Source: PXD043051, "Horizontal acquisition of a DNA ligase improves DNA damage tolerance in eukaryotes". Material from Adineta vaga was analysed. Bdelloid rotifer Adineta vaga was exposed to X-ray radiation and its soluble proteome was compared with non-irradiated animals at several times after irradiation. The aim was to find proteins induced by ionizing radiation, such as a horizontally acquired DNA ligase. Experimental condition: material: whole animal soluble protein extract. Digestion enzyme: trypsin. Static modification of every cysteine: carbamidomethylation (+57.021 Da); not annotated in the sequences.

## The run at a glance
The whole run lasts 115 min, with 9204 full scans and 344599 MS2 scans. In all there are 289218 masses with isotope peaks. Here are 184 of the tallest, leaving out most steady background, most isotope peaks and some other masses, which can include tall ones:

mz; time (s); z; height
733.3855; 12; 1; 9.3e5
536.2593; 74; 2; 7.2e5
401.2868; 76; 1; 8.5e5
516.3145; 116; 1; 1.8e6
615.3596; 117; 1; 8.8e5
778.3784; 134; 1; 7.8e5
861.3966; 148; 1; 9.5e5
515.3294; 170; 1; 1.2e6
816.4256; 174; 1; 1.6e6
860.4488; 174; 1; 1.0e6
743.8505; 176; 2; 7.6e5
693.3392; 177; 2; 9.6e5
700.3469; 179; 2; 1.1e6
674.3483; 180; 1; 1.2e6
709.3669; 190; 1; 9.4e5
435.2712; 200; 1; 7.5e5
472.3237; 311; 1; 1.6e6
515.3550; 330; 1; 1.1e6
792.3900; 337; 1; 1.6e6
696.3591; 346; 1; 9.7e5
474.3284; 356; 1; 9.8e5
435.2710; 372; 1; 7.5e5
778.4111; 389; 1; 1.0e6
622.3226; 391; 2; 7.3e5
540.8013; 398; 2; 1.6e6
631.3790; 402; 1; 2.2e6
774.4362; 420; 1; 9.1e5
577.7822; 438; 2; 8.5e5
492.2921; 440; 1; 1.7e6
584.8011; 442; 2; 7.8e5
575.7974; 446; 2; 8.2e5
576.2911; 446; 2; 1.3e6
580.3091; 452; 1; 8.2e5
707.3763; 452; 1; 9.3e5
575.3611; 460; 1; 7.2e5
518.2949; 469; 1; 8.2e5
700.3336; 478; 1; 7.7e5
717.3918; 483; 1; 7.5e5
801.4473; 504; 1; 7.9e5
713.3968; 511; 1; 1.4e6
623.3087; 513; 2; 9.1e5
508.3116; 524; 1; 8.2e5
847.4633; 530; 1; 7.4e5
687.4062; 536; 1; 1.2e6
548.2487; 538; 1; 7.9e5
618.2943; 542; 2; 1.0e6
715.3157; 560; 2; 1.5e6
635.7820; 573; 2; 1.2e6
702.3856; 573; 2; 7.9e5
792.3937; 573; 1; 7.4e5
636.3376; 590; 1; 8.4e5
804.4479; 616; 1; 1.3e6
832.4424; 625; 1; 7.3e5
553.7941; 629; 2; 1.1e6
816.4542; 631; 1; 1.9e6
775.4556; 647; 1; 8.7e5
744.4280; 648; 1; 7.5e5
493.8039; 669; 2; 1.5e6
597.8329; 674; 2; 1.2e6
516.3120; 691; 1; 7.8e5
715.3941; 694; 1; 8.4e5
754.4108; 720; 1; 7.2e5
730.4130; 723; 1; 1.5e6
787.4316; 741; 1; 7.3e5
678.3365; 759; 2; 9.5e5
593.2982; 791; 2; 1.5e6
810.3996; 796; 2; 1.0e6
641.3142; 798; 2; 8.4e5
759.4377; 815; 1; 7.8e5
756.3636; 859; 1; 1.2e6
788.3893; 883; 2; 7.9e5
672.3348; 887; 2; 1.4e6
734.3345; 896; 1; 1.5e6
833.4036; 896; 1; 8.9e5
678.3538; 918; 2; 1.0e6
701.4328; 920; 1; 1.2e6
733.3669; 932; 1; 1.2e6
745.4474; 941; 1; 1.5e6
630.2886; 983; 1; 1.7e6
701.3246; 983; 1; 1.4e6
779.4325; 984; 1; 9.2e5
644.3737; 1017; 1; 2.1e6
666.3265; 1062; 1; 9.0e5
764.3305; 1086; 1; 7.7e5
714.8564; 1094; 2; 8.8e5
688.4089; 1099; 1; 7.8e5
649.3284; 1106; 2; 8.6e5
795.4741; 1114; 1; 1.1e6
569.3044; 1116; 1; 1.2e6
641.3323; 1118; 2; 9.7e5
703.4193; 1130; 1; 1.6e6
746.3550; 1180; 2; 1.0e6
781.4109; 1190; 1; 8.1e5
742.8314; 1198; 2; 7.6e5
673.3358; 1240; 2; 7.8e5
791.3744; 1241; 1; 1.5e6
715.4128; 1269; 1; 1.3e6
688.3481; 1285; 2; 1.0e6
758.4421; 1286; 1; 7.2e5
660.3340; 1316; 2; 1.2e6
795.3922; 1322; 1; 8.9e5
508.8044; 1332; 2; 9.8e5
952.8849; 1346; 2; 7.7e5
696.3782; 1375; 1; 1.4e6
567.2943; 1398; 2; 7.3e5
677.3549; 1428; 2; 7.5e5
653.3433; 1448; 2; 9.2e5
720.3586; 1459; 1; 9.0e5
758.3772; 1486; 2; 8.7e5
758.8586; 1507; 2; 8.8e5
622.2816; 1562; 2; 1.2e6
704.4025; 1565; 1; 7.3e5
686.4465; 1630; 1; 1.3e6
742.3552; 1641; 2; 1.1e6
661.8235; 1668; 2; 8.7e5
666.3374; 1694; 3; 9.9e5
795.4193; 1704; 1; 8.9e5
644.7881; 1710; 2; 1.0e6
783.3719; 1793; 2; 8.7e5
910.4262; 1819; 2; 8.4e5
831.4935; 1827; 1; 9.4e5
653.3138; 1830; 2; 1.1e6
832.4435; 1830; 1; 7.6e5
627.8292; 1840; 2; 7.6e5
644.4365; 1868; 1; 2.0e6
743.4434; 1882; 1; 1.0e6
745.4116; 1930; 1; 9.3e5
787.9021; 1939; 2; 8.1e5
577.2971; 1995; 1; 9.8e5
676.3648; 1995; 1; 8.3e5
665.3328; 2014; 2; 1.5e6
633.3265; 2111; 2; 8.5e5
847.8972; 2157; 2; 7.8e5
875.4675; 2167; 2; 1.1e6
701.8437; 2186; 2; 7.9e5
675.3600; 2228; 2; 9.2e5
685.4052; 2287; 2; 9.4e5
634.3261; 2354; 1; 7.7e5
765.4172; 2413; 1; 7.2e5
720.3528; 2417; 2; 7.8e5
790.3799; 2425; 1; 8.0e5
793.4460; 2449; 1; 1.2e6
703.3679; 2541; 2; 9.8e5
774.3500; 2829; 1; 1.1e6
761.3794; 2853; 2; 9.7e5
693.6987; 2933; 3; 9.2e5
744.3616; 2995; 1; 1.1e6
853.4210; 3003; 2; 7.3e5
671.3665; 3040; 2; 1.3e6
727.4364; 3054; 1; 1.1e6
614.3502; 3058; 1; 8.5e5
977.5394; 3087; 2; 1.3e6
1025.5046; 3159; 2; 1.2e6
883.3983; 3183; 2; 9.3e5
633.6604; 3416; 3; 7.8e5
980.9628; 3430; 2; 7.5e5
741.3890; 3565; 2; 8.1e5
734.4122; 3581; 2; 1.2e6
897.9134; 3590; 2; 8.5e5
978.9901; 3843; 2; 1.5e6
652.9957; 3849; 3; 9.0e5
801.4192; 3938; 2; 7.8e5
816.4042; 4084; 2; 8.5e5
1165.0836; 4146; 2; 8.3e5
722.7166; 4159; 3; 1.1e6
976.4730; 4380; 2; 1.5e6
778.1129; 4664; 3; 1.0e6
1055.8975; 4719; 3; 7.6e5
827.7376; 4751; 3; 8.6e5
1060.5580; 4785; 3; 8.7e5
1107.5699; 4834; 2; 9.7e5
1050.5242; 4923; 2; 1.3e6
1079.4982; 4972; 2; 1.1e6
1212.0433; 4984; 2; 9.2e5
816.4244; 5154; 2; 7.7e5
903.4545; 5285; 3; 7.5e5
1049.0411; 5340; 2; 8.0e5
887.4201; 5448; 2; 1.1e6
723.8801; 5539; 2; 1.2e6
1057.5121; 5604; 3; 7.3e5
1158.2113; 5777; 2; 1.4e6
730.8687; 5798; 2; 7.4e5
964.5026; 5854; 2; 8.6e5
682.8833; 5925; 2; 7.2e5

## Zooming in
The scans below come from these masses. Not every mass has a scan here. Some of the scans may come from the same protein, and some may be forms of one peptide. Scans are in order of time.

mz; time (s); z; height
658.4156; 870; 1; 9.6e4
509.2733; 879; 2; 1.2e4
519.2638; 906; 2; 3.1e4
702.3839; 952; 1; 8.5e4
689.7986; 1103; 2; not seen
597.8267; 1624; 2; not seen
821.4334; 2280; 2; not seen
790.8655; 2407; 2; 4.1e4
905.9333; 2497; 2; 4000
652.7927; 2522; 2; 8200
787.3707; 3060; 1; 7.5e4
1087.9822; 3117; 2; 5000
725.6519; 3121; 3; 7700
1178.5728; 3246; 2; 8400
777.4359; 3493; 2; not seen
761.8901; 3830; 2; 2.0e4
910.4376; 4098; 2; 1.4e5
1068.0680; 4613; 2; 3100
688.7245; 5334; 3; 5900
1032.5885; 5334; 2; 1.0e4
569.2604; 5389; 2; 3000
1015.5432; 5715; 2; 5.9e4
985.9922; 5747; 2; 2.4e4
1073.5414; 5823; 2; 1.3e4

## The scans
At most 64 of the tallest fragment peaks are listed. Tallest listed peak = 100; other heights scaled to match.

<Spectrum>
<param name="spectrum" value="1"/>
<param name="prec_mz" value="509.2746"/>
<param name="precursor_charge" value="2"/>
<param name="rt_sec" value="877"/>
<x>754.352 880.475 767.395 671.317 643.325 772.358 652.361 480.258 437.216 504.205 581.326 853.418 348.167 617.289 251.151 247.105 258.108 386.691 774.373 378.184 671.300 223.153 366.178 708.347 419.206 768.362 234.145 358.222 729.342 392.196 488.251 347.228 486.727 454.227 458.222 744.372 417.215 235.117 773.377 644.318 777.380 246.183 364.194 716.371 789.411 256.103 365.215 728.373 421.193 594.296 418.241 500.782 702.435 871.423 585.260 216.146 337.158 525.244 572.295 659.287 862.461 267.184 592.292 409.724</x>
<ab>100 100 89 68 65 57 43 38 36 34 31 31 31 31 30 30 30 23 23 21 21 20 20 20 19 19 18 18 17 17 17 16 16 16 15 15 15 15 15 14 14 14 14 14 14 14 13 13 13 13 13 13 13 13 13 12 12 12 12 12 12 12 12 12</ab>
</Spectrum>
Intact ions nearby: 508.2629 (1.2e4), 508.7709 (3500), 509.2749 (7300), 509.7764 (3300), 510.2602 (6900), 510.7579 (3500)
Top candidate: none found

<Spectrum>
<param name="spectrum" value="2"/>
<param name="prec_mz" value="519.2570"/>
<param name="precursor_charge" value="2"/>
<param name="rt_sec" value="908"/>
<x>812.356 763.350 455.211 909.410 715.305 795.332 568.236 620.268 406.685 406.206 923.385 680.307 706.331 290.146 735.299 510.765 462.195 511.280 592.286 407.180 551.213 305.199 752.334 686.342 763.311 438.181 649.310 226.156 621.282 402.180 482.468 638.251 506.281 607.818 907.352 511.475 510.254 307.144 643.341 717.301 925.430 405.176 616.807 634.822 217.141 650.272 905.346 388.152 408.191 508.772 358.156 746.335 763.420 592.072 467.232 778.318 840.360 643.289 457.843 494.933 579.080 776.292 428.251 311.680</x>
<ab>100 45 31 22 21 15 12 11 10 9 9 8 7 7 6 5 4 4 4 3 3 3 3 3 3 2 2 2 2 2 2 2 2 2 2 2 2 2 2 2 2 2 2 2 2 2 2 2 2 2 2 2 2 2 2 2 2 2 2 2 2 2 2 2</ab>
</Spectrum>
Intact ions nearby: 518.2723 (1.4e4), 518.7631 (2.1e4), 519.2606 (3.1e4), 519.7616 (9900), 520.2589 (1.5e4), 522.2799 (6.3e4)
Top candidate: KPPFYDDR
Estimated probability: 99%
Protein: a variant or close relative of Acid ceramidase (EDS130_LOCUS24341, A0A814UZ68, Adineta ricciae)
Ions assigned:
290.15  y(2)
405.18  y(3)
568.24  y(4)
715.31  y(5)
358.16  y(5)^2
812.36  y(6)
406.69  y(6)^2
909.41  y(7)
455.21  y(7)^2
226.16  b(2)
388.15  y(3)-NH3
551.21  y(4)-NH3
795.33  y(6)-NH3
305.20  b(3)-H2O
510.25  precursor-H2O^2
408.19  internal PFY
620.27  internal PPFYD
735.30  internal PPFYDD

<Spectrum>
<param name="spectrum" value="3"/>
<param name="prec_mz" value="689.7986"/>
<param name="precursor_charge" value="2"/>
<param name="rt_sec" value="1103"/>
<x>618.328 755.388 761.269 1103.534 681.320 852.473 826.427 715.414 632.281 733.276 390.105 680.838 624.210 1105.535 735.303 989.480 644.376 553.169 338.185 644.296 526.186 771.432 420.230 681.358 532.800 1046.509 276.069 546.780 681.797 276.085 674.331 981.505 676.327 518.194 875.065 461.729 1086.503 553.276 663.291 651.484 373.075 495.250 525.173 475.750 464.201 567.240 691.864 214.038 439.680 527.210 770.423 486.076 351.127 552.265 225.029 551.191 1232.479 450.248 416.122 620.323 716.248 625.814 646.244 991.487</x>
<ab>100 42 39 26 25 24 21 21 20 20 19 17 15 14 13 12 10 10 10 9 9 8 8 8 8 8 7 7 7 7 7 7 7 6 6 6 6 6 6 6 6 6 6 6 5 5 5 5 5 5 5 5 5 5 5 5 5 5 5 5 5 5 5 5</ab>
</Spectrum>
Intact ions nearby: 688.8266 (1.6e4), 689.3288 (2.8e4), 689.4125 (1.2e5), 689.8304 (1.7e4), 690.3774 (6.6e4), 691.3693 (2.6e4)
Top candidate: DCGGYAHPTCLK
Estimated probability: 99%
Protein: PHD-type domain-containing protein (EDS130_LOCUS260, A0A813RNG9, Adineta ricciae)
Ions assigned:
420.23  y(3)
618.33  y(5)
755.39  y(6)
826.43  y(7)
989.48  y(8)
495.25  y(8)^2
1046.51  y(9)
1103.53  y(10)
552.27  y(10)^2
632.28  y(11)^2
276.07  b(2)
390.11  b(4)
553.17  b(5)
624.21  b(6)
761.27  b(7)
1232.48  b(11)
1086.50  y(10)-NH3
551.19  b(10)-H2O^2
525.17  a(5)
733.28  a(7)

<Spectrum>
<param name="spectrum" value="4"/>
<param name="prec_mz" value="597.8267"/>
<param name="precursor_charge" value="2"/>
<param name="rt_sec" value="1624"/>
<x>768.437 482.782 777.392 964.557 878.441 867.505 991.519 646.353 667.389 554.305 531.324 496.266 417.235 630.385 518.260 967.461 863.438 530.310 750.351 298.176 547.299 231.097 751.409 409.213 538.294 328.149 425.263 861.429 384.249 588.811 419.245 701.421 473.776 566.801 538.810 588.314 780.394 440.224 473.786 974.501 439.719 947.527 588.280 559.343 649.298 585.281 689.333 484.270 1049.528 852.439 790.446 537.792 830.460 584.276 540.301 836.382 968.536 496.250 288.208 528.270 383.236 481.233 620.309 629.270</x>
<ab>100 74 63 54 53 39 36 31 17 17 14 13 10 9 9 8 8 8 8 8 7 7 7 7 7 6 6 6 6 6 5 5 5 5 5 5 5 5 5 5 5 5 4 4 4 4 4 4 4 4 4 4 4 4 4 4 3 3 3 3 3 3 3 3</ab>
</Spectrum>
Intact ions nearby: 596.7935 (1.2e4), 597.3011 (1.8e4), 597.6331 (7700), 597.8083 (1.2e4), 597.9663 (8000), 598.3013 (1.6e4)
Top candidate: TEPVTLEHIR
Estimated probability: 99%
Protein: U5 small nuclear ribonucleoprotein 200 kDa helicase (QVE165_LOCUS17130, A0A814JYP1, Adineta steineri)
Ions assigned:
425.26  y(3)
554.31  y(4)
667.39  y(5)
768.44  y(6)
867.51  y(7)
964.56  y(8)
482.78  y(8)^2
547.30  y(9)^2
231.10  b(2)
328.15  b(3)
528.27  b(5)
751.41  y(6)-NH3
947.53  y(8)-NH3
473.78  y(8)-H2O^2
538.29  y(9)-H2O^2
409.21  b(4)-H2O
298.18  internal PVT
540.30  internal PVTLE

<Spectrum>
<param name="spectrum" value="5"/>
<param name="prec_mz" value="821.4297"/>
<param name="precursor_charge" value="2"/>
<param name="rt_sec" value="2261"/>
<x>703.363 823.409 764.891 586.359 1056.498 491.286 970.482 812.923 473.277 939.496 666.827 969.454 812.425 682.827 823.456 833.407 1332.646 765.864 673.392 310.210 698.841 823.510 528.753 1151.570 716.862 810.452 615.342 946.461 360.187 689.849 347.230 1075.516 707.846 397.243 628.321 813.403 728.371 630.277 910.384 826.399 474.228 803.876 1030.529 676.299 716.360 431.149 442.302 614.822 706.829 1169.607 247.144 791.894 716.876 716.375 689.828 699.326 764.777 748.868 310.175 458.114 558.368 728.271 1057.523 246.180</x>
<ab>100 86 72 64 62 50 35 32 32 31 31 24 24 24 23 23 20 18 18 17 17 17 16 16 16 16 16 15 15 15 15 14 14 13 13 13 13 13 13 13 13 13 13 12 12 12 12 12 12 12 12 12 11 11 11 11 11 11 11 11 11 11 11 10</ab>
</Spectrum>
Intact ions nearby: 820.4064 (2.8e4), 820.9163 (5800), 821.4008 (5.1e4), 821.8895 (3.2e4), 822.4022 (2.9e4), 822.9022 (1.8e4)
Top candidate: LPVYLSHEPDGTSVK
Estimated probability: 99%
Protein: Lipase (EDS130_LOCUS16008, A0A815G8W8, Adineta ricciae)
Ions assigned:
246.18  y(2)
491.29  y(5)
703.36  y(7)
1056.50  y(10)
528.75  y(10)^2
1332.65  y(12)
666.83  y(12)^2
716.36  y(13)^2
764.89  y(14)^2
310.21  b(3)
473.28  b(4)
586.36  b(5)
673.39  b(6)
810.45  b(7)
939.50  b(8)
1151.57  b(10)
698.84  b(13)^2
707.85  y(13)-NH3^2
558.37  a(5)
812.43  precursor-H2O^2
812.92  precursor-NH3^2
716.86  y(13)^2+i

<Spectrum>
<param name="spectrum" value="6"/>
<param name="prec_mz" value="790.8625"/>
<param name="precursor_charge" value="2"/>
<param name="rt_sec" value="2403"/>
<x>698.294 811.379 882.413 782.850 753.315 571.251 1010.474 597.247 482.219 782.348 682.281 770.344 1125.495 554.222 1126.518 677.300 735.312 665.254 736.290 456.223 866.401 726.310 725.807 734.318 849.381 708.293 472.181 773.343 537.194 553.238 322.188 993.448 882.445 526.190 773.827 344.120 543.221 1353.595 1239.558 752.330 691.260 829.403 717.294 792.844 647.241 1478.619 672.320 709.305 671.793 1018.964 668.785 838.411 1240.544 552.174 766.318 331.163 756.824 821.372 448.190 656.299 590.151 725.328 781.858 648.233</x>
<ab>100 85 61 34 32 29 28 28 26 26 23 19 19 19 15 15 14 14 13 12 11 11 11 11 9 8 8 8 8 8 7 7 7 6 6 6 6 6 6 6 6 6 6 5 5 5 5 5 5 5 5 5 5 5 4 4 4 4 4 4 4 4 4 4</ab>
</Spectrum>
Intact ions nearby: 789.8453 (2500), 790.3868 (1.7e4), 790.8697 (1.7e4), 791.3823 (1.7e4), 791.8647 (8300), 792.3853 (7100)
Top candidate: LNNNDQALTDCFR
Estimated probability: 99%
Protein: Uncharacterized protein (XAT740_LOCUS51633, A0A816CXH6, Adineta ricciae)
Ions assigned:
322.19  y(2)
482.22  y(3)
597.25  y(4)
698.29  y(5)
811.38  y(6)
882.41  y(7)
1010.47  y(8)
1125.50  y(9)
1239.56  y(10)
1353.60  y(11)
677.30  y(11)^2
734.32  y(12)^2
456.22  b(4)
571.25  b(5)
770.34  b(7)
993.45  y(8)-NH3
668.79  y(11)-NH3^2
725.81  y(12)-NH3^2
553.24  b(5)-H2O
554.22  b(5)-NH3
682.28  b(6)-NH3
752.33  b(7)-H2O
753.32  b(7)-NH3
866.40  b(8)-NH3
781.86  precursor-H2O^2
782.35  precursor-NH3^2
344.12  internal NND
472.18  internal NNDQ
726.31  y(12)-NH3^2+i
782.85  precursor-NH3^2+i

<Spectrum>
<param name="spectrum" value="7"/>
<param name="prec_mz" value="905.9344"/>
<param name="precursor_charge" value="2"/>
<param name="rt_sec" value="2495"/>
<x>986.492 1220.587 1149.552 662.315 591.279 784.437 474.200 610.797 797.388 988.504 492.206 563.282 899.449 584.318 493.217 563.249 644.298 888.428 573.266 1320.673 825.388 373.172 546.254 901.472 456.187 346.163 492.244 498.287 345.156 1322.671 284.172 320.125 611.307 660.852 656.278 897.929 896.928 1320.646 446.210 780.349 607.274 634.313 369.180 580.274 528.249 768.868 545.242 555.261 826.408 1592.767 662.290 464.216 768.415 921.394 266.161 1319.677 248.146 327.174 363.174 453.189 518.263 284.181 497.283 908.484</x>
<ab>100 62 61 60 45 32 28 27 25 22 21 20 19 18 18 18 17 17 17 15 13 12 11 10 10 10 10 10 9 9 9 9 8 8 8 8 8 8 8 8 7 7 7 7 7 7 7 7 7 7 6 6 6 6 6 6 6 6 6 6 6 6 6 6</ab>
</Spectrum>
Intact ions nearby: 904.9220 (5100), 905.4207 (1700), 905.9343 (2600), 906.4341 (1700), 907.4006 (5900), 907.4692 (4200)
Top candidate: AFGSEVAYSDSLSNVHK
Estimated probability: 99%
Protein: PHD-type domain-containing protein (EDS130_LOCUS260, A0A813RNG9, Adineta ricciae)
Ions assigned:
284.17  y(2)
497.28  y(4)
584.32  y(5)
784.44  y(7)
899.45  y(8)
986.49  y(9)
1149.55  y(10)
1220.59  y(11)
610.80  y(11)^2
1319.68  y(12)
1592.77  y(15)
492.21  b(5)
591.28  b(6)
662.32  b(7)
825.39  b(8)
266.16  y(2)-H2O
345.16  b(4)-H2O
474.20  b(5)-H2O
573.27  b(6)-H2O
644.30  b(7)-H2O
464.22  a(5)
563.28  a(6)
797.39  a(8)
896.93  precursor-H2O^2
373.17  internal GSEV

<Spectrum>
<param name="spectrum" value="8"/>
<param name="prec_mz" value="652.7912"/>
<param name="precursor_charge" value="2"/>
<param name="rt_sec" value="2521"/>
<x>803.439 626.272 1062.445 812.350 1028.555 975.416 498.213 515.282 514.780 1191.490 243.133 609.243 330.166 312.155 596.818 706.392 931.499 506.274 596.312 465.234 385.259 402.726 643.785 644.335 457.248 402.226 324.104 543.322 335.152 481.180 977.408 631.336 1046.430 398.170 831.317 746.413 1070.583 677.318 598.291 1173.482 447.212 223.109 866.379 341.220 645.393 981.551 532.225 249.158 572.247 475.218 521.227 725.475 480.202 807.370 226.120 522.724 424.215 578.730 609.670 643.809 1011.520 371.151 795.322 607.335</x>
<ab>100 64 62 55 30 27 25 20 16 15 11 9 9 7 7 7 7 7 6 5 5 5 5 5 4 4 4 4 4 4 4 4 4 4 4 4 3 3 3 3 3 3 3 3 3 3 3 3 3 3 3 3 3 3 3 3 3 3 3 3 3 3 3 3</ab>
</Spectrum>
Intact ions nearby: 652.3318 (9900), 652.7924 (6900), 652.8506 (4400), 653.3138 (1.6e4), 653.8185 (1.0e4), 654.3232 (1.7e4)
Top candidate: LESYWQYCR
Estimated probability: 99%
Protein: Acid ceramidase (EDS130_LOCUS24341, A0A814UZ68, Adineta ricciae)
Ions assigned:
335.15  y(2)
498.21  y(3)
626.27  y(4)
812.35  y(5)
975.42  y(6)
1062.45  y(7)
1191.49  y(8)
243.13  b(2)
330.17  b(3)
807.37  b(6)
480.20  y(3)-H2O
609.24  y(4)-NH3
795.32  y(5)-NH3
398.17  y(5)-NH3^2
522.72  y(7)-H2O^2
1173.48  y(8)-H2O
312.16  b(3)-H2O
475.22  b(4)-H2O
643.79  precursor-H2O^2
324.10  internal YC

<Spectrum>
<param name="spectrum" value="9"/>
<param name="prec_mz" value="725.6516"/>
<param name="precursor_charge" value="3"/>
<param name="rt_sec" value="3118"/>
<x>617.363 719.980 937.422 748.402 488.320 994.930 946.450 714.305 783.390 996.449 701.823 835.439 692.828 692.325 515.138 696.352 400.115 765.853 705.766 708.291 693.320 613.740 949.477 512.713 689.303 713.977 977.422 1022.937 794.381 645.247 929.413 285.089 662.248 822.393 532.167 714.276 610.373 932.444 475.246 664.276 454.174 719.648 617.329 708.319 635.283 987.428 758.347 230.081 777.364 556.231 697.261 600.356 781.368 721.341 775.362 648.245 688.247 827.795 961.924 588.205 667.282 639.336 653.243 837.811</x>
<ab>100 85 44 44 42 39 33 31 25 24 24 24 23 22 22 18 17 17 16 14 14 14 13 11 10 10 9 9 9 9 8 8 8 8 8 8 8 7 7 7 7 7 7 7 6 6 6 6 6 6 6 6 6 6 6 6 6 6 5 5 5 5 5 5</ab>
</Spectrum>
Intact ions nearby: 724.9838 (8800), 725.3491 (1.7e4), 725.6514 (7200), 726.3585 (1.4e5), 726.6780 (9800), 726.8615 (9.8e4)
Top candidate: WDDDLQHNSDNSMETLVR
Estimated probability: 99%
Protein: phosphatidylserine decarboxylase (IZO911_LOCUS15920, A0A818IYE5, Adineta steineri)
Ions assigned:
488.32  y(4)
617.36  y(5)
748.40  y(6)
835.44  y(7)
949.48  y(8)
475.25  y(8)^2
701.82  y(12)^2
765.85  y(13)^2
822.39  y(14)^2
937.42  y(16)^2
994.93  y(17)^2
532.17  b(4)
645.25  b(5)
512.71  b(8)^2
556.23  b(9)^2
613.74  b(10)^2
714.28  b(12)^2
932.44  y(8)-NH3
692.83  y(12)-H2O^2
693.32  y(12)-NH3^2
662.25  b(11)-NH3^2
705.77  b(12)-NH3^2
719.65  precursor-H2O^3
719.98  precursor-NH3^3

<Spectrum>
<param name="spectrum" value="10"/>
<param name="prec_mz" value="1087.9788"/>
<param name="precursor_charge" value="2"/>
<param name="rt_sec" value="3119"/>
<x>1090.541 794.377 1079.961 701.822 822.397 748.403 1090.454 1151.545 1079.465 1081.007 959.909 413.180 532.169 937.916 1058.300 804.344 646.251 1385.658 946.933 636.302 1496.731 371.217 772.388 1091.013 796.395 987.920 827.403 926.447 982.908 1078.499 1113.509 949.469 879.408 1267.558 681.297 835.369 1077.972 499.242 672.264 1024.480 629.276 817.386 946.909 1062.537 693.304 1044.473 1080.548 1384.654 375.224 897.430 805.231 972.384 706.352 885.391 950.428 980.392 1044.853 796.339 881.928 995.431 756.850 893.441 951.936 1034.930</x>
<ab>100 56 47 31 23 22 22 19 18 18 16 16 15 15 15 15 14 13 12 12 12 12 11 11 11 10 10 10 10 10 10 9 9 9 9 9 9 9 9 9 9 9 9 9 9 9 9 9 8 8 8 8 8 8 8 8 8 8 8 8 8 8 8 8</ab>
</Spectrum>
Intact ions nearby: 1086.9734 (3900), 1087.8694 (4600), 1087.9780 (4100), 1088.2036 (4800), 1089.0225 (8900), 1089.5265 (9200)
Same neutral mass as scan 9, in a different charge state and at about the same time. The peaks in common include scan 9's b(4), y(6), y(8), y(12)^2 and y(14)^2.
Top candidate: WDDDLQHNSDNSMETLVR
Estimated probability: 90%
Protein: phosphatidylserine decarboxylase (IZO911_LOCUS15920, A0A818IYE5, Adineta steineri)
Ions assigned:
748.40  y(6)
949.47  y(8)
1151.55  y(10)
701.82  y(12)^2
822.40  y(14)^2
532.17  b(4)
693.30  y(12)-NH3^2
756.85  y(13)-H2O^2
1079.47  precursor-NH3^2

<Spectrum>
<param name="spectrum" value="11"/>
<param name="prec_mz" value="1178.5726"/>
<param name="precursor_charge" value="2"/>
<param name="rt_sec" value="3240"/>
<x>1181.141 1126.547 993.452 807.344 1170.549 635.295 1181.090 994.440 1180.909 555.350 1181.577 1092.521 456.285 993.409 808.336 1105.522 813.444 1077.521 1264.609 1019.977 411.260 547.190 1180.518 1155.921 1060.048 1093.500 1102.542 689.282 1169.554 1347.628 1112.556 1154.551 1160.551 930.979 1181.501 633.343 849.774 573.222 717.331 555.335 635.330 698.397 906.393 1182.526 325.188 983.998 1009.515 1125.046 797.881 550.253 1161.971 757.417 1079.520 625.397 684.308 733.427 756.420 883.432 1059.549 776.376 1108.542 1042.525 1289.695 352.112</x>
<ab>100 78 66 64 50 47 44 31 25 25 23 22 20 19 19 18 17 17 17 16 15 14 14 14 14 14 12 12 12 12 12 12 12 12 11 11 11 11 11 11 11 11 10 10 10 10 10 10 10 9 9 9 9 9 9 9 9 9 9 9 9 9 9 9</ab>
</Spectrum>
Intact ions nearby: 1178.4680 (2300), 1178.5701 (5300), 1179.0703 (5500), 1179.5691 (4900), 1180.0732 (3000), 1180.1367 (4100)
Top candidate: ISALAVSNCGQYVSVGDSGGCVR
Estimated probability: 90%
Protein: Uncharacterized protein (EDS130_LOCUS6779, A0A813VKE6, Adineta ricciae)
Ions assigned:
635.30  y(6)
807.34  y(8)
906.39  y(9)
993.45  y(10)
1092.52  y(11)
456.29  b(5)
555.35  b(6)
756.42  b(8)
1264.61  b(12)
1169.55  precursor-H2O^2

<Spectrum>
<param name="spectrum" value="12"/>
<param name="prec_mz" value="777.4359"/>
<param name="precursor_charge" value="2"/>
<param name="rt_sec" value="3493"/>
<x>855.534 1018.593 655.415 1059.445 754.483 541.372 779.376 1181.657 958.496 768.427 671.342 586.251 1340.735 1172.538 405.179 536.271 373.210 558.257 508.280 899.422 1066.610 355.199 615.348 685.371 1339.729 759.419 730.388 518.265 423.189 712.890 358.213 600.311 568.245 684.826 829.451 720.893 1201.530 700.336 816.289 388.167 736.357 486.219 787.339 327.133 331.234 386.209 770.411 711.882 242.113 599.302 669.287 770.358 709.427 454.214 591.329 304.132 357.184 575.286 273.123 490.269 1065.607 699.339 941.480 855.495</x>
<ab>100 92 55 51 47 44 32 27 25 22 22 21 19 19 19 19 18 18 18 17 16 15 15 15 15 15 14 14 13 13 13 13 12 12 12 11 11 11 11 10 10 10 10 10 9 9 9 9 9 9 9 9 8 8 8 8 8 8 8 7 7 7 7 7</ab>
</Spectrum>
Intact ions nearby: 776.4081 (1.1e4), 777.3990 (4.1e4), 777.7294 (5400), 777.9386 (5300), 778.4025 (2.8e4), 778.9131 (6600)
Top candidate: ITGTYYTVNPIAIK
Estimated probability: 99%
Protein: phosphatidylserine decarboxylase (IZO911_LOCUS15920, A0A818IYE5, Adineta steineri)
Ions assigned:
331.23  y(3)
541.37  y(5)
655.42  y(6)
754.48  y(7)
855.53  y(8)
1018.59  y(9)
1181.66  y(10)
591.33  y(10)^2
1339.73  y(12)
720.89  y(13)^2
373.21  b(4)
536.27  b(5)
699.34  b(6)
711.88  y(13)-H2O^2
355.20  b(4)-H2O
518.27  b(5)-H2O
508.28  a(5)
671.34  a(6)
768.43  precursor-H2O^2
327.13  internal YY
423.19  internal TGTY
1340.74  y(12)+i

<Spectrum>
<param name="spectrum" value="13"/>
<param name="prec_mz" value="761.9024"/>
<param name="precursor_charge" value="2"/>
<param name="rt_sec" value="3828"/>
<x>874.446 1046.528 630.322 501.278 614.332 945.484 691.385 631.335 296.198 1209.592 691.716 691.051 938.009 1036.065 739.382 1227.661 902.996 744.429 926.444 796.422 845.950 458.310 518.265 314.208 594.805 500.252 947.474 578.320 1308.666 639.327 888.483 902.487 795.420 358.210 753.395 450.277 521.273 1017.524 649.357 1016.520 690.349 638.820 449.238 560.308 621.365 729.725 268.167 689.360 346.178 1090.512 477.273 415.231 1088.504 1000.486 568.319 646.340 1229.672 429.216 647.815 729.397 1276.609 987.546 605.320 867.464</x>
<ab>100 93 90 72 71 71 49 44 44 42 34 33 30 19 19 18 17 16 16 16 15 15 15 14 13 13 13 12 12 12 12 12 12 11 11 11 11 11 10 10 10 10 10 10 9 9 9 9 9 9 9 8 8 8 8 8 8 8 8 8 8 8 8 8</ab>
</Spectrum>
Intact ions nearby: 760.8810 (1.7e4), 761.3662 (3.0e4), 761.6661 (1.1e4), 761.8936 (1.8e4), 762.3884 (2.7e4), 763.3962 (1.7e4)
Top candidate: LTVYTALMEPATGR
Estimated probability: 99%
Protein: Acid ceramidase (EDS130_LOCUS24341, A0A814UZ68, Adineta ricciae)
Ions assigned:
501.28  y(5)
630.32  y(6)
874.45  y(8)
945.48  y(9)
1046.53  y(10)
1209.59  y(11)
1308.67  y(12)
314.21  b(3)
477.27  b(4)
578.32  b(5)
649.36  b(6)
429.22  y(8)-NH3^2
296.20  b(3)-H2O
560.31  b(5)-H2O
744.43  b(7)-H2O
621.37  a(6)
753.40  precursor-NH3^2
449.24  internal YTAL
Apparently also in the isolation window: FVSVYEQFYPGGK [z=2] - y(4) 358.21, y(5) 521.27, b(8) 1000.49, y(9) 1088.50

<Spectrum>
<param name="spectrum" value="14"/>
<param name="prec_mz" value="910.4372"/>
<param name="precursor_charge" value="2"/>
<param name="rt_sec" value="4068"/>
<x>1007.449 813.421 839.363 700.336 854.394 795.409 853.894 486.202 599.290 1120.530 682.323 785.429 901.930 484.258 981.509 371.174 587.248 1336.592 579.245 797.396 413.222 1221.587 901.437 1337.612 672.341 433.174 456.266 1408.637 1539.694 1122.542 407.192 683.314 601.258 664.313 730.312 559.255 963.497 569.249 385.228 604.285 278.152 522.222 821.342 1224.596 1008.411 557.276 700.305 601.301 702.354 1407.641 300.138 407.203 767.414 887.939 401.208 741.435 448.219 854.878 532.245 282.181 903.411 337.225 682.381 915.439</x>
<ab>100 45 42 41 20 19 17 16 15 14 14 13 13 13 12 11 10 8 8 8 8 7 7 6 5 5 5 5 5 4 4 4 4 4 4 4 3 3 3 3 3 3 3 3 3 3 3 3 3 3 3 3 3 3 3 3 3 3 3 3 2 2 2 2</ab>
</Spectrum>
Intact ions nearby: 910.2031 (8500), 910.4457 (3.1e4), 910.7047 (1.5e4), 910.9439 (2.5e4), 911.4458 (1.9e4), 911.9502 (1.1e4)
Top candidate: LPAMADTLPAPYGDEMK
Estimated probability: 99%
Protein: Acid ceramidase (EDS130_LOCUS24341, A0A814UZ68, Adineta ricciae)
Ions assigned:
278.15  y(2)
407.19  y(3)
522.22  y(4)
579.25  y(5)
839.36  y(7)
1007.45  y(9)
1120.53  y(10)
1221.59  y(11)
1336.59  y(12)
1407.64  y(13)
853.89  y(16)^2
282.18  b(3)
413.22  b(4)
484.26  b(5)
599.29  b(6)
700.34  b(7)
813.42  b(8)
981.51  b(10)
821.34  y(7)-H2O
682.32  b(7)-H2O
795.41  b(8)-H2O
963.50  b(10)-H2O
385.23  a(4)
456.27  a(5)
672.34  a(7)
785.43  a(8)
901.44  precursor-H2O^2
901.93  precursor-NH3^2
300.14  internal PAM
371.17  internal PAMA
433.17  internal PYGD
486.20  internal PAMAD
587.25  internal PAMADT
601.26  internal PAPYGD
854.39  y(16)^2+i
1408.64  y(13)+i

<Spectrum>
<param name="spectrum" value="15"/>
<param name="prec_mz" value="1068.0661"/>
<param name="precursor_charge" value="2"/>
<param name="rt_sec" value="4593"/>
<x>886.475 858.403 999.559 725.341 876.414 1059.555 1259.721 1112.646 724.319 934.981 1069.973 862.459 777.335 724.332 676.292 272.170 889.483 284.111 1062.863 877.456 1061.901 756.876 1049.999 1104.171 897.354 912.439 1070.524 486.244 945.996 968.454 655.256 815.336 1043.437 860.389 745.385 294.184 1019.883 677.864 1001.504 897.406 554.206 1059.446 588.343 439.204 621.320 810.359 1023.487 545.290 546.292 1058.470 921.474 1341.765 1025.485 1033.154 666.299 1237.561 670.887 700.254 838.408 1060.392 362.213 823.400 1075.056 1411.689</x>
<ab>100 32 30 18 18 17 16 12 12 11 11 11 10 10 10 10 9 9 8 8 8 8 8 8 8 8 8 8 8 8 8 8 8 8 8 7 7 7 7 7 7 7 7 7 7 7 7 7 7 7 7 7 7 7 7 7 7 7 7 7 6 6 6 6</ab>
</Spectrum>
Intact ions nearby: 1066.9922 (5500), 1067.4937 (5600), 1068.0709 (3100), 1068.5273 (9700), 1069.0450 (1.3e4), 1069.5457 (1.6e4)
Top candidate: SLMETNTVFIIPSNAQTIR
Estimated probability: 90%
Protein: Transformation/transcription domain-associated protein (EDS130_LOCUS9463, A0A813Z5K9, Adineta ricciae)
Ions assigned:
588.34  y(5)
886.48  y(8)
999.56  y(9)
1112.65  y(10)
1259.72  y(11)
676.29  b(6)
777.34  b(7)
876.41  b(8)
1023.49  b(9)
1341.77  y(12)-NH3
670.89  y(12)-H2O^2
858.40  b(8)-H2O
1059.56  precursor-NH3^2

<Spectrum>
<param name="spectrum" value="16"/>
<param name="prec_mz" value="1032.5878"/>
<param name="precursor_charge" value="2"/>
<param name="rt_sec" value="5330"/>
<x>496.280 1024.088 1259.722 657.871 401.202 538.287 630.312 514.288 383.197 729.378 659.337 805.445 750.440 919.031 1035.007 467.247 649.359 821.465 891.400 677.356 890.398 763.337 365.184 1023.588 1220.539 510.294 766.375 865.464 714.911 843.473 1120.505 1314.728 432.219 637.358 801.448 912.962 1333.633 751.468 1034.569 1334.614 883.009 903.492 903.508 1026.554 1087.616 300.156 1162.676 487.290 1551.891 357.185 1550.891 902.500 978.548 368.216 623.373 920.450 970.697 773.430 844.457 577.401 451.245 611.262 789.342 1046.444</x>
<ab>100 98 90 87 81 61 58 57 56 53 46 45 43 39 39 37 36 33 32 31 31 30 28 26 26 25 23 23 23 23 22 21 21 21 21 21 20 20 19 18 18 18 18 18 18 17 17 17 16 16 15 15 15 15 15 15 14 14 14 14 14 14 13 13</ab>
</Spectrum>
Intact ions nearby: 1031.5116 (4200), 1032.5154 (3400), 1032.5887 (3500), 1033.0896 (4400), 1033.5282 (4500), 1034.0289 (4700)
Top candidate: no confident match

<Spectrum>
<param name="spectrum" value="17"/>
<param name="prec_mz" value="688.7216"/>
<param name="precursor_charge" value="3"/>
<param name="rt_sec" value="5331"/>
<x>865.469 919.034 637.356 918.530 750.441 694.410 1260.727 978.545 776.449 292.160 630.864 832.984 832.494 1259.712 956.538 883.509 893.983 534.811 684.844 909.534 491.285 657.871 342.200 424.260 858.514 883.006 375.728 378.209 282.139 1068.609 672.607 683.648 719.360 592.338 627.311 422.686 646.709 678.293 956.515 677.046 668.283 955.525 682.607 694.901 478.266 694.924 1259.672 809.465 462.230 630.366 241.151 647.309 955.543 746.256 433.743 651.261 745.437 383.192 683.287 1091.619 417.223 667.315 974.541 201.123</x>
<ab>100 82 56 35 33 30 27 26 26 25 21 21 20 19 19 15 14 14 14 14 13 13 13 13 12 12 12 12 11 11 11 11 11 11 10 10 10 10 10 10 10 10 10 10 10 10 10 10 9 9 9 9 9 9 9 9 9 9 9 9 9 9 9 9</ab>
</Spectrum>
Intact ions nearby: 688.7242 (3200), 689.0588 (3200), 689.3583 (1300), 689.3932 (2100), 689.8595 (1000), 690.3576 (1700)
Top candidate: EVATVYK(+14.02)PAIIDLVDYIK
Estimated probability: 70%
Alternatives: another sequence or form (30%)
Protein: Acid ceramidase (EDS130_LOCUS24341, A0A814UZ68, Adineta ricciae), if the peptide is right
Ions assigned:
637.36  y(5)
750.44  y(6)
375.73  y(6)^2
865.47  y(7)
978.55  y(8)
1091.62  y(9)
1259.71  y(11)
630.37  y(11)^2
832.49  y(14)^2
883.01  y(15)^2
918.53  y(16)^2
657.87  b(12)^2
909.53  y(16)-H2O^2
383.19  b(4)-H2O
955.53  b(9)-H2O
956.52  b(9)-NH3
478.27  b(9)-H2O^2
1068.61  b(10)-H2O
534.81  b(10)-H2O^2
893.98  b(16)-H2O^2
201.12  a(2)
342.20  internal IID
883.51  y(15)^2+i

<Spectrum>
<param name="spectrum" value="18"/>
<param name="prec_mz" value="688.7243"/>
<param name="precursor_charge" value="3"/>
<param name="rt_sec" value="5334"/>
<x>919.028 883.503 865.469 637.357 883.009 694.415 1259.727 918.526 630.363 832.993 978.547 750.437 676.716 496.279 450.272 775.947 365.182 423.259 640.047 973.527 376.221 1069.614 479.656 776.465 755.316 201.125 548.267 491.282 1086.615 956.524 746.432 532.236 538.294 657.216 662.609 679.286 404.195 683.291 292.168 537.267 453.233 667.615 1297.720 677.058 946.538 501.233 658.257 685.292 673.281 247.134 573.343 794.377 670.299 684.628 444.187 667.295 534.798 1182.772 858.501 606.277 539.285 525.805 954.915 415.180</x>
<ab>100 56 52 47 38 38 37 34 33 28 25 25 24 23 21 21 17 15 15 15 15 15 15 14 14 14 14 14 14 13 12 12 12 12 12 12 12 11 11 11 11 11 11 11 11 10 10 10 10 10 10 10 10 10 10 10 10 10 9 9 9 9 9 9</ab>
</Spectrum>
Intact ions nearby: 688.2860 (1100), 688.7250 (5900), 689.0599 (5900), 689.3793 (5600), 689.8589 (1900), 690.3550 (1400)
Top candidate: no peptide assigned

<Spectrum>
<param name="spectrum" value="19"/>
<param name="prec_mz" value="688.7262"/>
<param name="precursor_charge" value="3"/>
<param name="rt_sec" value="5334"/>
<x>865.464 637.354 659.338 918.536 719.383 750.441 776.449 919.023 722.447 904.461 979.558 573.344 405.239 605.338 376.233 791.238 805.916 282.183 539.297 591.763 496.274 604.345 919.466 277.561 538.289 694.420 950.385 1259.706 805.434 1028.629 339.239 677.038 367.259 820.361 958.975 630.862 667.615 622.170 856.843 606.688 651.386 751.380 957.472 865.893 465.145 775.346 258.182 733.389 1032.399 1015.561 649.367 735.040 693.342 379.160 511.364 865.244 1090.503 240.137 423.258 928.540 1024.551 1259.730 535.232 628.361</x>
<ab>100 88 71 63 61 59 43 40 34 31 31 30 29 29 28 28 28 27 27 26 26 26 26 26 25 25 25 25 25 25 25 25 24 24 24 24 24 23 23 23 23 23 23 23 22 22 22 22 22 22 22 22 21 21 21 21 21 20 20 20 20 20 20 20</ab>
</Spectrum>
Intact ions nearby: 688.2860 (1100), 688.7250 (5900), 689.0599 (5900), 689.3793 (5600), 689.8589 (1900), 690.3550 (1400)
Top candidate: E(+14.02)VATVYKPAIIDLVDYIK
Estimated probability: 30%
Alternatives: another sequence or form (70%)
Protein: Acid ceramidase (EDS130_LOCUS24341, A0A814UZ68, Adineta ricciae), if the peptide is right
Ions assigned:
423.26  y(3)
538.29  y(4)
637.35  y(5)
750.44  y(6)
865.46  y(7)
1259.73  y(11)
694.42  y(12)^2
805.43  b(7)
496.27  b(5)-H2O
659.34  b(6)-H2O
649.37  b(12)-NH3^2
282.18  internal PAI

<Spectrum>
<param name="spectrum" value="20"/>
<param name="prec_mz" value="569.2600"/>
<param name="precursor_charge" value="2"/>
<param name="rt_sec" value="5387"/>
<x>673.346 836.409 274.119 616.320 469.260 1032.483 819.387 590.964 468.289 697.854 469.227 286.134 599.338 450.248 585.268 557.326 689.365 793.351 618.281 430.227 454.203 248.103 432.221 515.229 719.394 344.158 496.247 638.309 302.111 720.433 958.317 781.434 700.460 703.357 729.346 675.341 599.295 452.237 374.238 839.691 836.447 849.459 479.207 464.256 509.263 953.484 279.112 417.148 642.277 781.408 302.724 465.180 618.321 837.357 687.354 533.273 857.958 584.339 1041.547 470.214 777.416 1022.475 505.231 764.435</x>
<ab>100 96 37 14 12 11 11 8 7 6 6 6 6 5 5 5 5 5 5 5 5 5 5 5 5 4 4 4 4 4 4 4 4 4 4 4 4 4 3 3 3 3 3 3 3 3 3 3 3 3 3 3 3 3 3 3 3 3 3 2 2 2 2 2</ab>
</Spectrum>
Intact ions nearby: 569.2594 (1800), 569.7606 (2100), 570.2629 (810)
Top candidate: DWYGFFFR
Estimated probability: 99%
Protein: phosphatidylserine decarboxylase (IZO911_LOCUS15920, A0A818IYE5, Adineta steineri)
Ions assigned:
469.26  y(3)
616.32  y(4)
673.35  y(5)
836.41  y(6)
1022.48  y(7)
302.11  b(2)
465.18  b(3)
452.24  y(3)-NH3
599.30  y(4)-NH3
819.39  y(6)-NH3
274.12  a(2)
515.23  internal YGFF

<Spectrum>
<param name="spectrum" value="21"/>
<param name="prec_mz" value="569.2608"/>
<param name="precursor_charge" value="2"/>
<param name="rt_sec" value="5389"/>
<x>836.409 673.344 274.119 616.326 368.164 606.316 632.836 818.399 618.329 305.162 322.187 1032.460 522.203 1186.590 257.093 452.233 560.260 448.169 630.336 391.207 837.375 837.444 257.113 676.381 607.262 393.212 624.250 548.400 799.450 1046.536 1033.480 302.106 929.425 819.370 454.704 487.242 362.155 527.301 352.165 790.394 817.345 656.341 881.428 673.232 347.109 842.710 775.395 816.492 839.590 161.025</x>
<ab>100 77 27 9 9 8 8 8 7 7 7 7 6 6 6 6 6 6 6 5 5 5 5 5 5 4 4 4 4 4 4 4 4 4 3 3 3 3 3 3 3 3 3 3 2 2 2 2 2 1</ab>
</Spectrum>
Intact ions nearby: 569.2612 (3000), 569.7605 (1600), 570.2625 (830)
Same precursor as scan 20 and at about the same time. Recurring here: that scan's y(4), y(5) and y(6).
Top candidate: DWYGFFFR
Estimated probability: 99%
Protein: phosphatidylserine decarboxylase (IZO911_LOCUS15920, A0A818IYE5, Adineta steineri)
Ions assigned:
322.19  y(2)
616.33  y(4)
673.34  y(5)
836.41  y(6)
522.20  b(4)
305.16  y(2)-NH3
452.23  y(3)-NH3
274.12  a(2)
560.26  precursor-H2O^2
352.17  internal GFF

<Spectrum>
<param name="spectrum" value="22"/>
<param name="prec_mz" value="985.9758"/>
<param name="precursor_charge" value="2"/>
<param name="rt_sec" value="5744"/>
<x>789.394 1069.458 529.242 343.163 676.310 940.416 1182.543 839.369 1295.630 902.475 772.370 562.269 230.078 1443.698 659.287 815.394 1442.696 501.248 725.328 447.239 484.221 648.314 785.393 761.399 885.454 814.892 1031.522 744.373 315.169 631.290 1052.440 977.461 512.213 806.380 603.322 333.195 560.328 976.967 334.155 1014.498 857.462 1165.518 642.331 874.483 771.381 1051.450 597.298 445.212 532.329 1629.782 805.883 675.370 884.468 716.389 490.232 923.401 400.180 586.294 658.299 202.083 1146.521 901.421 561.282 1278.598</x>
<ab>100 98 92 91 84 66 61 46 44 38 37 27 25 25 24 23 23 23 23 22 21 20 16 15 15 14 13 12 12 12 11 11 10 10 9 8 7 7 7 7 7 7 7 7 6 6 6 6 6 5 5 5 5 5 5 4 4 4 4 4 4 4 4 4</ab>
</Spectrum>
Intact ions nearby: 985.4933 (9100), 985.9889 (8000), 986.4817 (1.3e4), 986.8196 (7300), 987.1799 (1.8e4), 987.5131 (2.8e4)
Top candidate: DNLWFLIETNYDNWK
Estimated probability: 99%
Protein: a variant or close relative of Acid ceramidase (EDS130_LOCUS24341, A0A814UZ68, Adineta ricciae)
Ions assigned:
333.20  y(2)
447.24  y(3)
562.27  y(4)
725.33  y(5)
839.37  y(6)
940.42  y(7)
1069.46  y(8)
1182.54  y(9)
1295.63  y(10)
648.31  y(10)^2
1442.70  y(11)
814.89  y(12)^2
230.08  b(2)
343.16  b(3)
529.24  b(4)
676.31  b(5)
789.39  b(6)
902.48  b(7)
1031.52  b(8)
923.40  y(7)-NH3
1051.45  y(8)-H2O
1052.44  y(8)-NH3
1165.52  y(9)-NH3
1278.60  y(10)-NH3
805.88  y(12)-H2O^2
806.38  y(12)-NH3^2
512.21  b(4)-NH3
658.30  b(5)-H2O
659.29  b(5)-NH3
771.38  b(6)-H2O
772.37  b(6)-NH3
884.47  b(7)-H2O
885.45  b(7)-NH3
1014.50  b(8)-NH3
202.08  a(2)
315.17  a(3)
501.25  a(4)
761.40  a(6)
874.48  a(7)
976.97  precursor-H2O^2
977.46  precursor-NH3^2
334.16  internal WF
560.33  internal LWFL
561.28  internal NLWF
815.39  y(12)^2+i
1443.70  y(11)+i

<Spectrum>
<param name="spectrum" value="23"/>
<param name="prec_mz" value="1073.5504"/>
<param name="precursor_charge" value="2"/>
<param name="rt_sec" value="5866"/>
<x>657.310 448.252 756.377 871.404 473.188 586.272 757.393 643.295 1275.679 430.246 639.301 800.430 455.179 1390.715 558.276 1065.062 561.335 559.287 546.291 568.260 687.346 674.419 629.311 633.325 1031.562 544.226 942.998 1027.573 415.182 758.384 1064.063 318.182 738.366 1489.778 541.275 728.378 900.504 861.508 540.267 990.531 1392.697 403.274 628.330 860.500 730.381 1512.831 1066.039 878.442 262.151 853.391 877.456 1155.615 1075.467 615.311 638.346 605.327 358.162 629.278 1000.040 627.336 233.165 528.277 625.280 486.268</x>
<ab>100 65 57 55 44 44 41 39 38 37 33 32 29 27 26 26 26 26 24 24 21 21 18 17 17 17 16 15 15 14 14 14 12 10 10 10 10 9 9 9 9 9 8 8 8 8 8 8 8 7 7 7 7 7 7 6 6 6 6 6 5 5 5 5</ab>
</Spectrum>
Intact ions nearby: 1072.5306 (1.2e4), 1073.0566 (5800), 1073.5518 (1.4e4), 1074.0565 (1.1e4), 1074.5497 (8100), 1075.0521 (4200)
Top candidate: EIDDLAVDPFGNWLISVSR
Estimated probability: 99%
Protein: Uncharacterized protein (EDS130_LOCUS6779, A0A813VKE6, Adineta ricciae)
Ions assigned:
262.15  y(2)
448.25  y(4)
561.34  y(5)
674.42  y(6)
860.50  y(7)
1031.56  y(9)
1275.68  y(11)
638.35  y(11)^2
1390.72  y(12)
1489.78  y(13)
358.16  b(3)
473.19  b(4)
586.27  b(5)
657.31  b(6)
756.38  b(7)
871.40  b(8)
430.25  y(4)-H2O
687.35  y(12)-NH3^2
455.18  b(4)-H2O
568.26  b(5)-H2O
639.30  b(6)-H2O
738.37  b(7)-H2O
853.39  b(8)-H2O
558.28  a(5)
629.31  a(6)
728.38  a(7)
415.18  internal DDLA
Apparently also in the isolation window: FLGLDSPFLQQVLQEPWK [z=2] - b(3) 318.18, b(5) 546.29, y(4) 559.29, b(6) 633.33, b(7) 730.38, y(6) 800.43, b(9) 990.53, y(9) 1155.62, y(12) 1512.83

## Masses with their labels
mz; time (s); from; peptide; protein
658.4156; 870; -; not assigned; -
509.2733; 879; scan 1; not assigned; -
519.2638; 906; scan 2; KPPFYDDR; a variant or close relative of Acid ceramidase (A0A814UZ68)
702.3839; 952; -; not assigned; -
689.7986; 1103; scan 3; DCGGYAHPTCLK; PHD-type domain-containing protein (A0A813RNG9)
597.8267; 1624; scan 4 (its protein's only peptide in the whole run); TEPVTLEHIR; U5 small nuclear ribonucleoprotein 200 kDa helicase (A0A814JYP1) (rests on one peptide)
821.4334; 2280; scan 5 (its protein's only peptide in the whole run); LPVYLSHEPDGTSVK; Lipase (A0A815G8W8) (rests on one peptide)
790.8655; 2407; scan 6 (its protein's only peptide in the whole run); LNNNDQALTDCFR; Uncharacterized protein (A0A816CXH6) (rests on one peptide)
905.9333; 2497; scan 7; AFGSEVAYSDSLSNVHK; PHD-type domain-containing protein (A0A813RNG9)
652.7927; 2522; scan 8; LESYWQYCR; Acid ceramidase (A0A814UZ68)
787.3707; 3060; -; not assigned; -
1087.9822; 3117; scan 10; WDDDLQHNSDNSMETLVR; phosphatidylserine decarboxylase (A0A818IYE5)
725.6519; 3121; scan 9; WDDDLQHNSDNSMETLVR; phosphatidylserine decarboxylase (A0A818IYE5)
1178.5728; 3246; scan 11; ISALAVSNCGQYVSVGDSGGCVR; Uncharacterized protein (A0A813VKE6)
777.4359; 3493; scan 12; ITGTYYTVNPIAIK; phosphatidylserine decarboxylase (A0A818IYE5)
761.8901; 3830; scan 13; LTVYTALMEPATGR; Acid ceramidase (A0A814UZ68)
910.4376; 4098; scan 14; LPAMADTLPAPYGDEMK; Acid ceramidase (A0A814UZ68)
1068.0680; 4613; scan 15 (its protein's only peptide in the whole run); SLMETNTVFIIPSNAQTIR; Transformation/transcription domain-associated protein (A0A813Z5K9) (rests on one peptide)
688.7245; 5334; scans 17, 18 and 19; EVATVYK(+14.02)PAIIDLVDYIK (uncertain); Acid ceramidase (A0A814UZ68), if the peptide is right
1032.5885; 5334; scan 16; not assigned; -
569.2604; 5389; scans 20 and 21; DWYGFFFR; phosphatidylserine decarboxylase (A0A818IYE5)
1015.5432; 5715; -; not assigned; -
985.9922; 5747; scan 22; DNLWFLIETNYDNWK; a variant or close relative of Acid ceramidase (A0A814UZ68)
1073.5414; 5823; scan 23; EIDDLAVDPFGNWLISVSR; Uncharacterized protein (A0A813VKE6)

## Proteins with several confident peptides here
- Scans 2, 8, 13, 14 and 22: 5 peptides of Acid ceramidase (EDS130_LOCUS24341, A0A814UZ68, Adineta ricciae) or of its close relatives. Scans 17 and 19 may belong here too.
- Scans 3 and 7: 2 peptides of PHD-type domain-containing protein (EDS130_LOCUS260, A0A813RNG9, Adineta ricciae). These scans cover residues 13-29 and 539-550 of its 625 residues.
- Scans 9, 10, 12, 20 and 21: 3 peptides of phosphatidylserine decarboxylase (IZO911_LOCUS15920, A0A818IYE5, Adineta steineri). These scans cover residues 71-78, 301-314 and 388-405 of its 451 residues.
- Scans 11 and 23: 2 peptides of Uncharacterized protein (EDS130_LOCUS6779, A0A813VKE6, Adineta ricciae). These scans cover residues 279-297 and 397-419 of its 525 residues.